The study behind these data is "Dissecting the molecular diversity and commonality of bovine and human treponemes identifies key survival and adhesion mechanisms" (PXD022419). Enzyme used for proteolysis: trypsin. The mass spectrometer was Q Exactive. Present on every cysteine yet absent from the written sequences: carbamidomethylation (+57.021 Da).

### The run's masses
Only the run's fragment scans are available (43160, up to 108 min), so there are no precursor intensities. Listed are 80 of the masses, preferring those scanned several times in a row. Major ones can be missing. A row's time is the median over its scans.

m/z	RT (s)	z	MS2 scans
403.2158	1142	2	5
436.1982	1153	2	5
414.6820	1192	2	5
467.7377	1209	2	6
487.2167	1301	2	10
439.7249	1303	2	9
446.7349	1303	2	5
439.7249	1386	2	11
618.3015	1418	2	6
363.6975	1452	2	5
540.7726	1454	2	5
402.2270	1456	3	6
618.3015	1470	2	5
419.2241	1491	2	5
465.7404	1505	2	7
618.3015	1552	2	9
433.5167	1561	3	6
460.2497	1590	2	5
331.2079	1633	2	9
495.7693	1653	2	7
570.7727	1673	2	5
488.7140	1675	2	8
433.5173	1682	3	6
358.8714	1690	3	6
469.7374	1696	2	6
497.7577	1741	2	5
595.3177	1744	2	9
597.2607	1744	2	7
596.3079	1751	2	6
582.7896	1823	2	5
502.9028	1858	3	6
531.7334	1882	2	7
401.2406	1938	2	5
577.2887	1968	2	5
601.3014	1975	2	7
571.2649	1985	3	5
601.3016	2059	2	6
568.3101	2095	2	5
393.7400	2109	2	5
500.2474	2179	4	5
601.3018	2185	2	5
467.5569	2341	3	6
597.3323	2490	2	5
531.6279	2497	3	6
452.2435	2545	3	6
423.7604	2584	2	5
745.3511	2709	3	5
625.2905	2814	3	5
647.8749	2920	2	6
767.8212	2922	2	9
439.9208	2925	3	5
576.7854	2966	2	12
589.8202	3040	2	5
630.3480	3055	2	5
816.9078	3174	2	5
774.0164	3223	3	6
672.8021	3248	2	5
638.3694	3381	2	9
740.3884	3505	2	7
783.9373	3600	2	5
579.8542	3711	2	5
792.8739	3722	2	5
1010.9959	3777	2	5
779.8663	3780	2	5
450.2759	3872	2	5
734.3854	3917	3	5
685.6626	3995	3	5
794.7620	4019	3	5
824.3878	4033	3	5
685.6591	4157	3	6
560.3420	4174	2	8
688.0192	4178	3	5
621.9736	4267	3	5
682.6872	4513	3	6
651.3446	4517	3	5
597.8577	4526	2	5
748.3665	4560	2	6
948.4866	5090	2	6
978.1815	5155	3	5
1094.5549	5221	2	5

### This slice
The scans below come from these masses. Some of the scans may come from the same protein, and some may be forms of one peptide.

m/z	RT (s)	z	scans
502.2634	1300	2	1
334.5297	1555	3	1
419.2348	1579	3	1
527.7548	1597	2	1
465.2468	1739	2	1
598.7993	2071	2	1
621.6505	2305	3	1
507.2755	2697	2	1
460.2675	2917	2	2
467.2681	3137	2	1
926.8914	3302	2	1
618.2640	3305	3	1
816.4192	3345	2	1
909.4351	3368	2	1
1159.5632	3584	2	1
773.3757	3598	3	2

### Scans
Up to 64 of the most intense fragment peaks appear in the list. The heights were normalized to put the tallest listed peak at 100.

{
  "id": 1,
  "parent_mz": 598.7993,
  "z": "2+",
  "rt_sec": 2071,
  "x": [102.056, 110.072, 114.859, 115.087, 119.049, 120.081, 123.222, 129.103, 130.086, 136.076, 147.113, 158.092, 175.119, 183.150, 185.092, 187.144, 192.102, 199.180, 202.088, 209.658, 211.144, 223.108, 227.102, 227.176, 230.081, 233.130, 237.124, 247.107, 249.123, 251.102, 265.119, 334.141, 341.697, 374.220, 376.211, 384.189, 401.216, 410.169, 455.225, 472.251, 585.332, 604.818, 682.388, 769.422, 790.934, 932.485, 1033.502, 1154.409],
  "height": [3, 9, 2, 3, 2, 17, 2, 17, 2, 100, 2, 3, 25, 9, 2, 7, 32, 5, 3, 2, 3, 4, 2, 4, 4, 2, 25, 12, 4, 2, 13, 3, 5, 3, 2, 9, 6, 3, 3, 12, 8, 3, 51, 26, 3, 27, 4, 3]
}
What each peak is: 102.06 -> imm. E, 136.08 -> imm. Y, 158.09 -> y1-NH3+, 175.12 -> y1+, 183.15 -> int PI-CO, 185.09 -> int SP, 211.14 -> int PI, 223.11 -> int YS-CO, 227.10 -> int PE, 237.12 -> a2+, 247.11 -> b2-H2O+, 251.10 -> int YS, 265.12 -> b2+, 341.70 -> y6++, 376.21 -> y7-H2O++, 384.19 -> y3-NH3+, 401.22 -> y3+, 410.17 -> b3-H2O+, 455.23 -> y4-NH3+, 472.25 -> y4+, 585.33 -> y5+, 682.39 -> y6+, 769.42 -> y7+, 932.49 -> y8+
Peptide: YTYSPIAPER 90%
Protein: Elongation factor G (fusA-1, S6A309, Treponema pedis)

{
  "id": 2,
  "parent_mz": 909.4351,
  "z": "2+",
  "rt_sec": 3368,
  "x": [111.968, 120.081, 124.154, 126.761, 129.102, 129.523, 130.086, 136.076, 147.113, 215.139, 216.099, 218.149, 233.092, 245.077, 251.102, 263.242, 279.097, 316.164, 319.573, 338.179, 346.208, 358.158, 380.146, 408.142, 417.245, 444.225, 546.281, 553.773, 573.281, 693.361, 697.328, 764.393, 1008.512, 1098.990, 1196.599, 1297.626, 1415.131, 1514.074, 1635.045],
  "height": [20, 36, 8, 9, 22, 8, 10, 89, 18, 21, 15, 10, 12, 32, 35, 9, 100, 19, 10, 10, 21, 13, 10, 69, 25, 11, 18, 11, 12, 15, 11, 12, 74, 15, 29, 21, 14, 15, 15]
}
What each peak is: 120.08 -> imm. F, 129.10 -> y1-H2O+, 130.09 -> y1-NH3+, 136.08 -> imm. Y, 147.11 -> y1+, 215.14 -> int LT, 218.15 -> y2+, 245.08 -> int DE, 251.10 -> a2+, 279.10 -> b2+, 316.16 -> int PFA, 346.21 -> y4+, 358.16 -> int DEL, 380.15 -> a3+, 408.14 -> b3+, 417.25 -> y5+, 546.28 -> y6+, 693.36 -> y7+, 764.39 -> y8+, 1008.51 -> y10+, 1196.60 -> y12+, 1297.63 -> y13+
Peptide: YDELTSTPFAFEAGAAK 99%
Protein: Elongation factor G (fusA-1, S6A309, Treponema pedis)

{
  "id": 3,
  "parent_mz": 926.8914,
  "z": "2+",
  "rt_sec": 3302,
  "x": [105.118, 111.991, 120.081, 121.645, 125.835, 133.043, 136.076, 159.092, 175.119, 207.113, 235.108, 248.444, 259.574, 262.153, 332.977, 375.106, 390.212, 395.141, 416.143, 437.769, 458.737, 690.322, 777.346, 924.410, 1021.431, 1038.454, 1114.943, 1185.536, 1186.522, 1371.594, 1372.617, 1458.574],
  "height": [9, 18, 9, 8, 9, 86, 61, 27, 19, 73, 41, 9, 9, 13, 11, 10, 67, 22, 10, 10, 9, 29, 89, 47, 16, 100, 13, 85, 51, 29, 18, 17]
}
What each peak is: 120.08 -> imm. F, 133.04 -> imm. C(cam), 136.08 -> imm. Y, 159.09 -> imm. W, 175.12 -> y1+, 207.11 -> a2+, 235.11 -> b2+, 262.15 -> y2+, 390.21 -> y3+, 395.14 -> b3+, 690.32 -> y6+, 777.35 -> y7+, 924.41 -> y8+, 1021.43 -> y9-NH3+, 1038.45 -> y9+, 1185.54 -> y10+, 1371.59 -> y11+
Peptide: AYCSWFNFSGQDQSR 99%
Protein: Energy-dependent translational throttle protein EttA (ettA, S5ZVB3, Treponema pedis)

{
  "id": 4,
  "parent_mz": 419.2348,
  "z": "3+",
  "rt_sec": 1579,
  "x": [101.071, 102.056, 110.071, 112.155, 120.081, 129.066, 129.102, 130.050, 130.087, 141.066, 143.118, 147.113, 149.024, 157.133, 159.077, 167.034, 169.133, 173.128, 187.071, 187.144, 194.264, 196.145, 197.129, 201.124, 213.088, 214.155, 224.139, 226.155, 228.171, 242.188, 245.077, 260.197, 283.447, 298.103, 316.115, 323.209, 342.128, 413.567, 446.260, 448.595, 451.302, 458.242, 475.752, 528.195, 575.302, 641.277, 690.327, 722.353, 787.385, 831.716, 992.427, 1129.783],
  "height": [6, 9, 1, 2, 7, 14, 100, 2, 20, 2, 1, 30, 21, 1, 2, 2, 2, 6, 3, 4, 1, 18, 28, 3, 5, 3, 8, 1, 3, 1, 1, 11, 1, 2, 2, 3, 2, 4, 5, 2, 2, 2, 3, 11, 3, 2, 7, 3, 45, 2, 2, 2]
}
What each peak is: 101.07 -> a1+, 102.06 -> imm. E, 129.10 -> y1-H2O+, 130.09 -> y1-NH3+, 147.11 -> y1+, 214.16 -> a2+, 224.14 -> b2-H2O+, 226.16 -> b4-H2O++, 242.19 -> y2-H2O+, 260.20 -> y2+, 298.10 -> int EGE-H2O, 316.12 -> int EGE, 323.21 -> b3-H2O+, 342.13 -> int PDE, 446.26 -> y4+, 451.30 -> b4-H2O+, 458.24 -> y8++, 528.20 -> int PDEGE, 575.30 -> y5+, 641.28 -> int PDEGEI, 690.33 -> y6+, 787.39 -> y7+
Peptide: QIVKPDEGEIK 99%
Protein: Energy-dependent translational throttle protein EttA (ettA, S5ZVB3, Treponema pedis)

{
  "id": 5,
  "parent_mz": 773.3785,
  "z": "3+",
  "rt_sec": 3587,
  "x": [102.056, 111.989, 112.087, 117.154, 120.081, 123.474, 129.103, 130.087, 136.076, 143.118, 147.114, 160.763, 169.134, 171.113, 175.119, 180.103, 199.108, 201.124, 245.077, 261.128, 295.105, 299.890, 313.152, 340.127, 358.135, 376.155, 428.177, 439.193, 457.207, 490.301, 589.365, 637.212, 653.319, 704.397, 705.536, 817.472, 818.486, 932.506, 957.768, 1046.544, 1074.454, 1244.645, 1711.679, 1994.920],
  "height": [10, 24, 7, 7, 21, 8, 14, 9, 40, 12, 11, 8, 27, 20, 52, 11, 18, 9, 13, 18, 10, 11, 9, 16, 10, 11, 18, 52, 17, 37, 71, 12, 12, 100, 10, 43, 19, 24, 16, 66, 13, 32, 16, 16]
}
What each peak is: 102.06 -> a1+, 112.09 -> imm. R-NH3, 171.11 -> int PT-CO, 175.12 -> y1+, 199.11 -> int PT, 201.12 -> int VT, 245.08 -> int DE, 261.13 -> int LM[Oxidation], 313.15 -> int PTN, 340.13 -> b4-H2O+, 358.14 -> b4+, 376.16 -> int M[Oxidation]LD, 428.18 -> int PTND, 439.19 -> b5-H2O+, 457.21 -> b5+, 490.30 -> y4+, 589.37 -> y5+, 704.40 -> y6+, 817.47 -> y7+, 932.51 -> y8+, 1046.54 -> y9+, 1244.65 -> y11+
Peptide: EGGNVLM[Oxidation]LDEPTNDLDVTTLR 99%
Protein: Energy-dependent translational throttle protein EttA (ettA, S5ZVB3, Treponema pedis)

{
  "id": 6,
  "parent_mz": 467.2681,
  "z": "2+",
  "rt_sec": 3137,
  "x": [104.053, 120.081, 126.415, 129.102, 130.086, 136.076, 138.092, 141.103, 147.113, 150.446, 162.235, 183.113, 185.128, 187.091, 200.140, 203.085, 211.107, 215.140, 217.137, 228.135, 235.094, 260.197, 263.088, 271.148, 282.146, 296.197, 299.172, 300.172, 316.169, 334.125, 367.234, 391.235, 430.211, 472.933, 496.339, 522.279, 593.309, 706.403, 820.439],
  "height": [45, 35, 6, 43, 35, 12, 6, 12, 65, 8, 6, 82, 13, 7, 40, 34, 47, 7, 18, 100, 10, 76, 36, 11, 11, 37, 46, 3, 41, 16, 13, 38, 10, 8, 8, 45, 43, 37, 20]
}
What each peak is: 104.05 -> imm. M, 129.10 -> y1-H2O+, 130.09 -> y1-NH3+, 147.11 -> y1+, 185.13 -> int LA, 200.14 -> a2+, 203.09 -> int AM, 211.11 -> b2-NH3+, 228.14 -> b2+, 235.09 -> int MM-CO, 260.20 -> y2+, 263.09 -> int MM, 299.17 -> int NLA, 316.17 -> int LAM, 334.13 -> int AMM, 391.24 -> y3+, 430.21 -> int NLAM, 522.28 -> y4+, 593.31 -> y5+, 706.40 -> y6+, 820.44 -> y7+
Peptide: LNLAMMLK 99%
Protein: Energy-dependent translational throttle protein EttA (ettA, S5ZVB3, Treponema pedis)

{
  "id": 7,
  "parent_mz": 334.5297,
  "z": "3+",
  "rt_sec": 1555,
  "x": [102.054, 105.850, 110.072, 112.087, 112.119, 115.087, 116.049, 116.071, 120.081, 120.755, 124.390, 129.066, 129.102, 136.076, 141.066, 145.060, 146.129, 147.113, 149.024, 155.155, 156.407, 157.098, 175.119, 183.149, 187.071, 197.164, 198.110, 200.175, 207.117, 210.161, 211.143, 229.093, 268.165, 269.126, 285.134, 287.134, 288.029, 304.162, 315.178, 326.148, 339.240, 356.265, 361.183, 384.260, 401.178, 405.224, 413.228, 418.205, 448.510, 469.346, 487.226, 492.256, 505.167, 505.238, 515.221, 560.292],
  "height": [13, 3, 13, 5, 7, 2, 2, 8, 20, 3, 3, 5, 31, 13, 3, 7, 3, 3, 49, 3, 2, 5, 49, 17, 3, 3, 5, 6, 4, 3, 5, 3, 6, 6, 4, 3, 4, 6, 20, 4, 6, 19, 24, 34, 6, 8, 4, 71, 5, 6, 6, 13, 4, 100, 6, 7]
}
What each peak is: 102.05 -> imm. E, 112.09 -> imm. R-NH3, 129.10 -> int VG-CO, 145.06 -> int SG, 157.10 -> int VG, 175.12 -> y1+, 187.07 -> int GE, 200.18 -> a2+, 210.16 -> b2-H2O+, 211.14 -> b2-NH3+, 268.17 -> b3-NH3+, 287.13 -> y2-NH3+, 304.16 -> y2+, 356.27 -> a4+, 361.18 -> y3+, 384.26 -> b4+, 401.18 -> y4-NH3+, 418.21 -> y4+, 487.23 -> y5-H2O+, 505.24 -> y5+
Peptide: KVGVLSGGER 99%
Protein: Energy-dependent translational throttle protein EttA (ettA, S5ZVB3, Treponema pedis)

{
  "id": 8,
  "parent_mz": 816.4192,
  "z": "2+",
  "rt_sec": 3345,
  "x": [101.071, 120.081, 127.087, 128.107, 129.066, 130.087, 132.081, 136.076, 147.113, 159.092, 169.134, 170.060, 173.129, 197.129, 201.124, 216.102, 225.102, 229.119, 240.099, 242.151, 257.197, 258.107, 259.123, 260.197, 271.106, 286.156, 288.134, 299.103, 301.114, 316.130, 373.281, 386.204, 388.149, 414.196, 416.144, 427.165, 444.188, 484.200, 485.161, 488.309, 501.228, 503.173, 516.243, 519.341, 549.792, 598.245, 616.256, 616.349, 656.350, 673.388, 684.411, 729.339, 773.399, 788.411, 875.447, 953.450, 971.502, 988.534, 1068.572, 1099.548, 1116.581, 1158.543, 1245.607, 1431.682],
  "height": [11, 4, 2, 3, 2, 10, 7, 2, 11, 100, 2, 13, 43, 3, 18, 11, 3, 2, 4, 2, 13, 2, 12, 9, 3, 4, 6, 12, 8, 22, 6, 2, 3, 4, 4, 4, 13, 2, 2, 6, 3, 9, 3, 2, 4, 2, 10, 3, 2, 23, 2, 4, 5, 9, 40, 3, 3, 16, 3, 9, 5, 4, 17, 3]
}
What each peak is: 101.07 -> imm. Q, 130.09 -> y1-NH3+, 147.11 -> y1+, 159.09 -> imm. W, 173.13 -> a2+, 201.12 -> b2+, 229.12 -> int DI, 240.10 -> int EQ-H2O, 242.15 -> int QL, 258.11 -> int EQ, 260.20 -> y2+, 286.16 -> int VW, 288.13 -> int WE-CO, 301.11 -> int DGQ, 316.13 -> int WE, 373.28 -> y3+, 386.20 -> y7-NH3++, 388.15 -> int SDGQ, 414.20 -> int GQDI, 416.14 -> int DGQD, 444.19 -> int WEQ, 488.31 -> y4+, 516.24 -> b4+, 549.79 -> y10-H2O++, 673.39 -> y6+, 788.41 -> y7+, 875.45 -> y8+, 971.50 -> y9-NH3+, 988.53 -> y9+, 1099.55 -> y10-NH3+, 1116.58 -> y10+
Peptide: TVWEQLSDGQDIIK 99%
Protein: Energy-dependent translational throttle protein EttA (ettA, S5ZVB3, Treponema pedis)

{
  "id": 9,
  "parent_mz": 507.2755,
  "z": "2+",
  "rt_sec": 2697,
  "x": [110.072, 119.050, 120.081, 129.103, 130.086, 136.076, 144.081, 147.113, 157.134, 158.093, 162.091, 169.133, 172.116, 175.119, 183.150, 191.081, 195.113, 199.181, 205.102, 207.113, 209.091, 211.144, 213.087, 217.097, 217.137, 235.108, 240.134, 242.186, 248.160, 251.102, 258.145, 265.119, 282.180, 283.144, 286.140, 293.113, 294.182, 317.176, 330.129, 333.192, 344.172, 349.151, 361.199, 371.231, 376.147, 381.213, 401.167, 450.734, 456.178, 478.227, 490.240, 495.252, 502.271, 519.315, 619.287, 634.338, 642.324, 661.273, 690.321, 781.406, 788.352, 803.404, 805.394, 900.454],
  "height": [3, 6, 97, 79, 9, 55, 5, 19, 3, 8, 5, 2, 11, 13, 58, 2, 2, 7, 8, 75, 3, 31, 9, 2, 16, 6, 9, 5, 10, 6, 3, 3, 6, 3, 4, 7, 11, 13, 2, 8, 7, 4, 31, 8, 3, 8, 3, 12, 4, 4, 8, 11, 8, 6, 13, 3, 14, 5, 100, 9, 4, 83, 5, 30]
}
What each peak is: 158.09 -> y1-NH3+, 175.12 -> y1+, 183.15 -> a2+, 211.14 -> b2+, 282.18 -> int PLA, 330.13 -> int AEE, 344.17 -> y2-NH3+, 361.20 -> y2+, 450.73 -> y7++, 490.24 -> y3+, 619.29 -> y4+, 690.32 -> y5+, 803.40 -> y6+, 900.45 -> y7+
Peptide: LPLAEEWR 99%
Protein: Elongation factor G (fusA-1, S6A309, Treponema pedis)

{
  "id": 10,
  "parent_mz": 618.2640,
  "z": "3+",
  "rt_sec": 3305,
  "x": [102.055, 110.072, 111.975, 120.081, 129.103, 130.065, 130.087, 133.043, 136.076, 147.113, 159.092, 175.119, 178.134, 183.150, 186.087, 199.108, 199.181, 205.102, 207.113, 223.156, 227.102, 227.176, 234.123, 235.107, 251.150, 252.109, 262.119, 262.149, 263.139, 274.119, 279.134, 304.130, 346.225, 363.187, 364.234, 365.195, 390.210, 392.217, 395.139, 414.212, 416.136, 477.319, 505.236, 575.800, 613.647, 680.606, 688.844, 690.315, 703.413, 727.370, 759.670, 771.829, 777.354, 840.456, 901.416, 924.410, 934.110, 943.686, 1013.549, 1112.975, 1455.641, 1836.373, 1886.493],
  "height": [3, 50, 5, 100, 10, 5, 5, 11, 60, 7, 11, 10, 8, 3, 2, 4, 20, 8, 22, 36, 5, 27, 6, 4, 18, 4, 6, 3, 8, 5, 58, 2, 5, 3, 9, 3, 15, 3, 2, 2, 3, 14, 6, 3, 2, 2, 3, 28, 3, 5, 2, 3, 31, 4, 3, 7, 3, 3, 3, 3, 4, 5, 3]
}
Same neutral mass as scan 3, at another charge and at about the same time. Shared peaks include that scan's b2+, b3+, y1+, y2+, y3+, y6+, y7+ and y8+.
What each peak is: 120.08 -> imm. F, 133.04 -> imm. C(cam), 136.08 -> imm. Y, 159.09 -> imm. W, 175.12 -> y1+, 186.09 -> int GQ, 207.11 -> a2+, 234.12 -> int FN-CO, 235.11 -> b2+, 262.12 -> int FN, 262.15 -> y2+, 274.12 -> int SW, 390.21 -> y3+, 395.14 -> b3+, 505.24 -> y4+, 690.32 -> y6+, 777.35 -> y7+, 924.41 -> y8+
Peptide: AYCSWFNFSGQDQSR 99%
Protein: Energy-dependent translational throttle protein EttA (ettA, S5ZVB3, Treponema pedis)

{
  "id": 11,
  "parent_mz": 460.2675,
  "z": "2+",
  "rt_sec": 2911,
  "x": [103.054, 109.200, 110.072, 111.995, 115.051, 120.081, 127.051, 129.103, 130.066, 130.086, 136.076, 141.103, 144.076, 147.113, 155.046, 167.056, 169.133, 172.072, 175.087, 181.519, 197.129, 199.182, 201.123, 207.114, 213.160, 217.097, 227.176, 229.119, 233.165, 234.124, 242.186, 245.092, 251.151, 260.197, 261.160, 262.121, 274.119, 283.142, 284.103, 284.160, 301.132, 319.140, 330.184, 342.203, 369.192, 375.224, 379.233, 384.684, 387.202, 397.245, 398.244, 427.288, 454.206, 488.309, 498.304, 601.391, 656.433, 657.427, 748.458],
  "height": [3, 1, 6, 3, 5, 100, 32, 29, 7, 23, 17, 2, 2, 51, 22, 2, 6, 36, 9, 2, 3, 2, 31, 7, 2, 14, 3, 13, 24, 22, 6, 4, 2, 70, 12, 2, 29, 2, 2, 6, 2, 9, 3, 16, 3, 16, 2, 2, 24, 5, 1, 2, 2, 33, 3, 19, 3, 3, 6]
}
What each peak is: 120.08 -> imm. F, 129.10 -> y1-H2O+, 130.09 -> y1-NH3+, 144.08 -> a2+, 147.11 -> y1+, 155.05 -> b2-NH3+, 172.07 -> b2+, 199.18 -> int IL-CO, 201.12 -> int LD-CO, 227.18 -> int IL, 229.12 -> int LD, 233.17 -> int FI-CO, 234.12 -> int NF-CO, 242.19 -> y2-H2O+, 260.20 -> y2+, 261.16 -> int FI, 262.12 -> int NF, 301.13 -> b3-H2O+, 319.14 -> b3+, 342.20 -> int ILD, 375.22 -> y3+, 488.31 -> y4+, 601.39 -> y5+, 748.46 -> y6+
Peptide: GNFILDIK 99%
Protein: Ribose-5-phosphate isomerase A (rpiA, A0A0B7H081, Treponema phagedenis)

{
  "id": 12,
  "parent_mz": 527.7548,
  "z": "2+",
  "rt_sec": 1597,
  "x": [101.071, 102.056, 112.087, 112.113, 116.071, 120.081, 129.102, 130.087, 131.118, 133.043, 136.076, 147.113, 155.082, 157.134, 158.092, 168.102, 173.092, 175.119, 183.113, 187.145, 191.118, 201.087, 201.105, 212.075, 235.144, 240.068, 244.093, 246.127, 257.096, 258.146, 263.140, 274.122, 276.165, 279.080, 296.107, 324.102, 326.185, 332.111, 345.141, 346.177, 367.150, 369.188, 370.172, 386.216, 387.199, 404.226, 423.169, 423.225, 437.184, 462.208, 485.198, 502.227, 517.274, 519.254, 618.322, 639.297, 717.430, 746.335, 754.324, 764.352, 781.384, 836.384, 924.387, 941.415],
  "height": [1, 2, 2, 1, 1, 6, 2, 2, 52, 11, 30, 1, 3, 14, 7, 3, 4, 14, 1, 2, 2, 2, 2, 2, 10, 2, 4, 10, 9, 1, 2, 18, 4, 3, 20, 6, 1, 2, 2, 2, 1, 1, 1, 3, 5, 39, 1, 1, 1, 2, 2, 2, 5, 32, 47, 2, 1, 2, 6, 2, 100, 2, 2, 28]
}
What each peak is: 101.07 -> imm. Q, 112.09 -> imm. R-NH3, 133.04 -> imm. C(cam), 136.08 -> imm. Y, 158.09 -> y1-NH3+, 175.12 -> y1+, 235.14 -> int YV-CO, 244.09 -> int DQ, 246.13 -> a2+, 263.14 -> int YV, 274.12 -> b2+, 276.17 -> y2+, 296.11 -> int CY-CO, 324.10 -> int CY, 345.14 -> int DQT, 386.22 -> y3-H2O+, 387.20 -> y3-NH3+, 404.23 -> y3+, 423.17 -> int CYV, 437.18 -> b3+, 462.21 -> y7-H2O++, 502.23 -> y4-NH3+, 519.25 -> y4+, 618.32 -> y5+, 764.35 -> y6-NH3+, 781.38 -> y6+, 924.39 -> y7-NH3+, 941.42 -> y7+
Peptide: LCYVDQTR 99%
Protein: Energy-dependent translational throttle protein EttA (ettA, S5ZVB3, Treponema pedis)

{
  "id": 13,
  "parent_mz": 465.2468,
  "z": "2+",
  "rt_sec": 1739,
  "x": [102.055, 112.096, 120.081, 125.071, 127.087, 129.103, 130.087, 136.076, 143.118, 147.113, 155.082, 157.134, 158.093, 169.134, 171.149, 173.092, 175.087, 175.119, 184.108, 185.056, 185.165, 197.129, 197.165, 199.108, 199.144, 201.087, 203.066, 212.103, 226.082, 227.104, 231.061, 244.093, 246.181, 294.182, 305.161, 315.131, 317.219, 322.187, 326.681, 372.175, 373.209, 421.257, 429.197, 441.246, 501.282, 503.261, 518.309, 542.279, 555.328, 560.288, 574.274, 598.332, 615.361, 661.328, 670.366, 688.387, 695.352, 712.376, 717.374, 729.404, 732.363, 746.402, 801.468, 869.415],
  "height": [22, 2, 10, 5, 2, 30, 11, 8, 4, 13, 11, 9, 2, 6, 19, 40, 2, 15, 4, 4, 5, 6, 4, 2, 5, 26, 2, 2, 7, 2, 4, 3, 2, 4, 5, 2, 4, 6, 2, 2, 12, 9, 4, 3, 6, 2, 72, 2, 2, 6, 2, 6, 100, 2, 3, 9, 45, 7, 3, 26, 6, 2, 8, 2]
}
What each peak is: 102.06 -> imm. E, 120.08 -> imm. F, 158.09 -> y1-NH3+, 169.13 -> int PV-CO, 173.09 -> a2+, 175.12 -> y1+, 184.11 -> int NP-CO, 197.13 -> int PV, 201.09 -> b2+, 212.10 -> int NP, 226.08 -> int EN-H2O, 244.09 -> int EN, 294.18 -> int PPV, 305.16 -> y2-NH3+, 315.13 -> b3+, 322.19 -> y2+, 421.26 -> y3+, 501.28 -> y4-NH3+, 518.31 -> y4+, 598.33 -> y5-NH3+, 615.36 -> y5+, 712.38 -> y6-NH3+, 729.40 -> y6+
Peptide: AENPPVFR 99%
Protein: Large ribosomal subunit protein bL19 (rplS, S5ZX49, Treponema pedis)

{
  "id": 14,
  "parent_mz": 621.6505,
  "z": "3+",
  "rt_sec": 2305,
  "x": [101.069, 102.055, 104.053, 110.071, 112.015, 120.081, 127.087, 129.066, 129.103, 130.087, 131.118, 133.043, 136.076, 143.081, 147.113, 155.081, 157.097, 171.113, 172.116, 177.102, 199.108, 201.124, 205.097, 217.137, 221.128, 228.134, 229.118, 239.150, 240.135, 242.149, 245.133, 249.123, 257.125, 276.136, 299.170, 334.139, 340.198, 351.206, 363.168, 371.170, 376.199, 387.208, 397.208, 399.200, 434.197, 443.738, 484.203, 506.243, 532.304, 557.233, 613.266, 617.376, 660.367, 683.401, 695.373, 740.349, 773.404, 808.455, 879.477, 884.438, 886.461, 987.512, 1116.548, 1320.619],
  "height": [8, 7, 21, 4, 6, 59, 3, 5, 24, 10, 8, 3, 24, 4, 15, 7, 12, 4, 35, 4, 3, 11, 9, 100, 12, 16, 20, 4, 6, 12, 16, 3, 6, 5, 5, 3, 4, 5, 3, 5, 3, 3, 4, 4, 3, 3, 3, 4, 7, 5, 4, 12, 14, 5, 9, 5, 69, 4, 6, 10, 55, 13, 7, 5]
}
What each peak is: 101.07 -> imm. Q, 102.06 -> imm. E, 104.05 -> imm. M, 120.08 -> imm. F, 129.07 -> int GA, 129.10 -> y1-H2O+, 130.09 -> y1-NH3+, 143.08 -> int AA, 147.11 -> y1+, 157.10 -> int VG, 171.11 -> int TP-CO, 177.10 -> int GF-CO, 199.11 -> int TP, 205.10 -> int GF, 217.14 -> a2+, 228.13 -> int VGA, 245.13 -> b2+, 257.13 -> int GAAG, 276.14 -> int AGF, 299.17 -> int VGAA, 334.14 -> int GFE, 443.74 -> y8++, 484.20 -> int PEGAE, 532.30 -> y4+, 660.37 -> y6+, 886.46 -> y8+, 987.51 -> y9+, 1116.55 -> y10+, 1320.62 -> y12+
Peptide: MIVGAAGFETPEGAEQKK 90%
Protein: Energy-dependent translational throttle protein EttA (ettA, S5ZVB3, Treponema pedis)

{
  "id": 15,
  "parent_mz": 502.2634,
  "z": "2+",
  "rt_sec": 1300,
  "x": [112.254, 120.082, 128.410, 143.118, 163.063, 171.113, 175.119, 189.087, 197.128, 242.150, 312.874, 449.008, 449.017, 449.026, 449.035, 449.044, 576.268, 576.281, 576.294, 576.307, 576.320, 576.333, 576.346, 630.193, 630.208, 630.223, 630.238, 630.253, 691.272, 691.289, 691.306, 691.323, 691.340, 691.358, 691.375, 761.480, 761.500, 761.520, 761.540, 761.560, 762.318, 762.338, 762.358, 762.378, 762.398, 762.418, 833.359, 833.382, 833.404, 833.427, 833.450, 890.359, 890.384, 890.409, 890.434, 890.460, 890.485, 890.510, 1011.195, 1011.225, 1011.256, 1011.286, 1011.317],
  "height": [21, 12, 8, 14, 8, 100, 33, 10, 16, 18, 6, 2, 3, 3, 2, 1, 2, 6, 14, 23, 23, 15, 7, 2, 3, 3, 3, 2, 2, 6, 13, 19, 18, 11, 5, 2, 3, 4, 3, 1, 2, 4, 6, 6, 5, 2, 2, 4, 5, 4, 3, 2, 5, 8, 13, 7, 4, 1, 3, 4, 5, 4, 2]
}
What each peak is: 143.12 -> a2+, 171.11 -> b2+, 175.12 -> y1+, 242.15 -> b3+, 576.31 -> y6+, 691.34 -> y7+, 762.38 -> y8+, 833.40 -> y9+, 890.43 -> y10+
Peptide: LGAADGSSAVR 99%
Protein: Energy-dependent translational throttle protein EttA (ettA, S5ZVB3, Treponema pedis)

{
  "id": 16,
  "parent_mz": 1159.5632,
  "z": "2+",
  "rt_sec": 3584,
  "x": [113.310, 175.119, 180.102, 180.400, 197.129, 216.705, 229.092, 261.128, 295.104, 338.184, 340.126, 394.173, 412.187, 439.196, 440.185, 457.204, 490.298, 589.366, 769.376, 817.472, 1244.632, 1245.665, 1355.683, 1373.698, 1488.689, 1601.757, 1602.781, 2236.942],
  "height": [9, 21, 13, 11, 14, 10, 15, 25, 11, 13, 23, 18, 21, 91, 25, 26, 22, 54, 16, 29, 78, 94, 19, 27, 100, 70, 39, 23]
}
Same neutral mass as scan 5, at another charge and at about the same time. Shared peaks include scan 5's b5+, y1+, y4+, y5+, y7+ and y11+.
What each peak is: 175.12 -> y1+, 229.09 -> int GGN, 261.13 -> int LM[Oxidation], 340.13 -> b4-H2O+, 439.20 -> b5-H2O+, 440.19 -> b5-NH3+, 457.20 -> b5+, 490.30 -> y4+, 589.37 -> y5+, 817.47 -> y7+, 1244.63 -> y11+, 1355.68 -> y12-H2O+, 1373.70 -> y12+, 1488.69 -> y13+
Peptide: EGGNVLM[Oxidation]LDEPTNDLDVTTLR 90%
Protein: Energy-dependent translational throttle protein EttA (ettA, S5ZVB3, Treponema pedis)

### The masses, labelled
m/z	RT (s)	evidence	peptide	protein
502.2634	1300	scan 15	LGAADGSSAVR	ettA
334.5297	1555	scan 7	KVGVLSGGER	ettA
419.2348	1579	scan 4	QIVKPDEGEIK	ettA
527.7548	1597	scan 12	LCYVDQTR	ettA
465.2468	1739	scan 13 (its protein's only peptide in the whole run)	AENPPVFR	rplS (rests on one peptide)
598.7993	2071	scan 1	YTYSPIAPER	fusA-1
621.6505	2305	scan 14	MIVGAAGFETPEGAEQKK	ettA
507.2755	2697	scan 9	LPLAEEWR	fusA-1
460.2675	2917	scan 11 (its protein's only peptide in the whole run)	GNFILDIK	rpiA (rests on one peptide)
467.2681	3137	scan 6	LNLAMMLK	ettA
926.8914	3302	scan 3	AYCSWFNFSGQDQSR	ettA
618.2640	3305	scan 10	AYCSWFNFSGQDQSR	ettA
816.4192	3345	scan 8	TVWEQLSDGQDIIK	ettA
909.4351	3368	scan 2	YDELTSTPFAFEAGAAK	fusA-1
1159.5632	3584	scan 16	EGGNVLM[Oxidation]LDEPTNDLDVTTLR	ettA
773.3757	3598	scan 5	EGGNVLM[Oxidation]LDEPTNDLDVTTLR	ettA

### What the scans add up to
- Scans 1, 2 and 9: 3 peptides of Elongation factor G (fusA-1, S6A309, Treponema pedis). These scans cover residues 194-211 and 580-596 of its 688 residues.
- Scans 3, 4, 5, 6, 7, 8, 10, 12, 14, 15 and 16: 9 peptides of Energy-dependent translational throttle protein EttA (ettA, S5ZVB3, Treponema pedis). These scans cover residues 373-401, 408-415, 423-447, 453-477 and 480-508 of its 582 residues.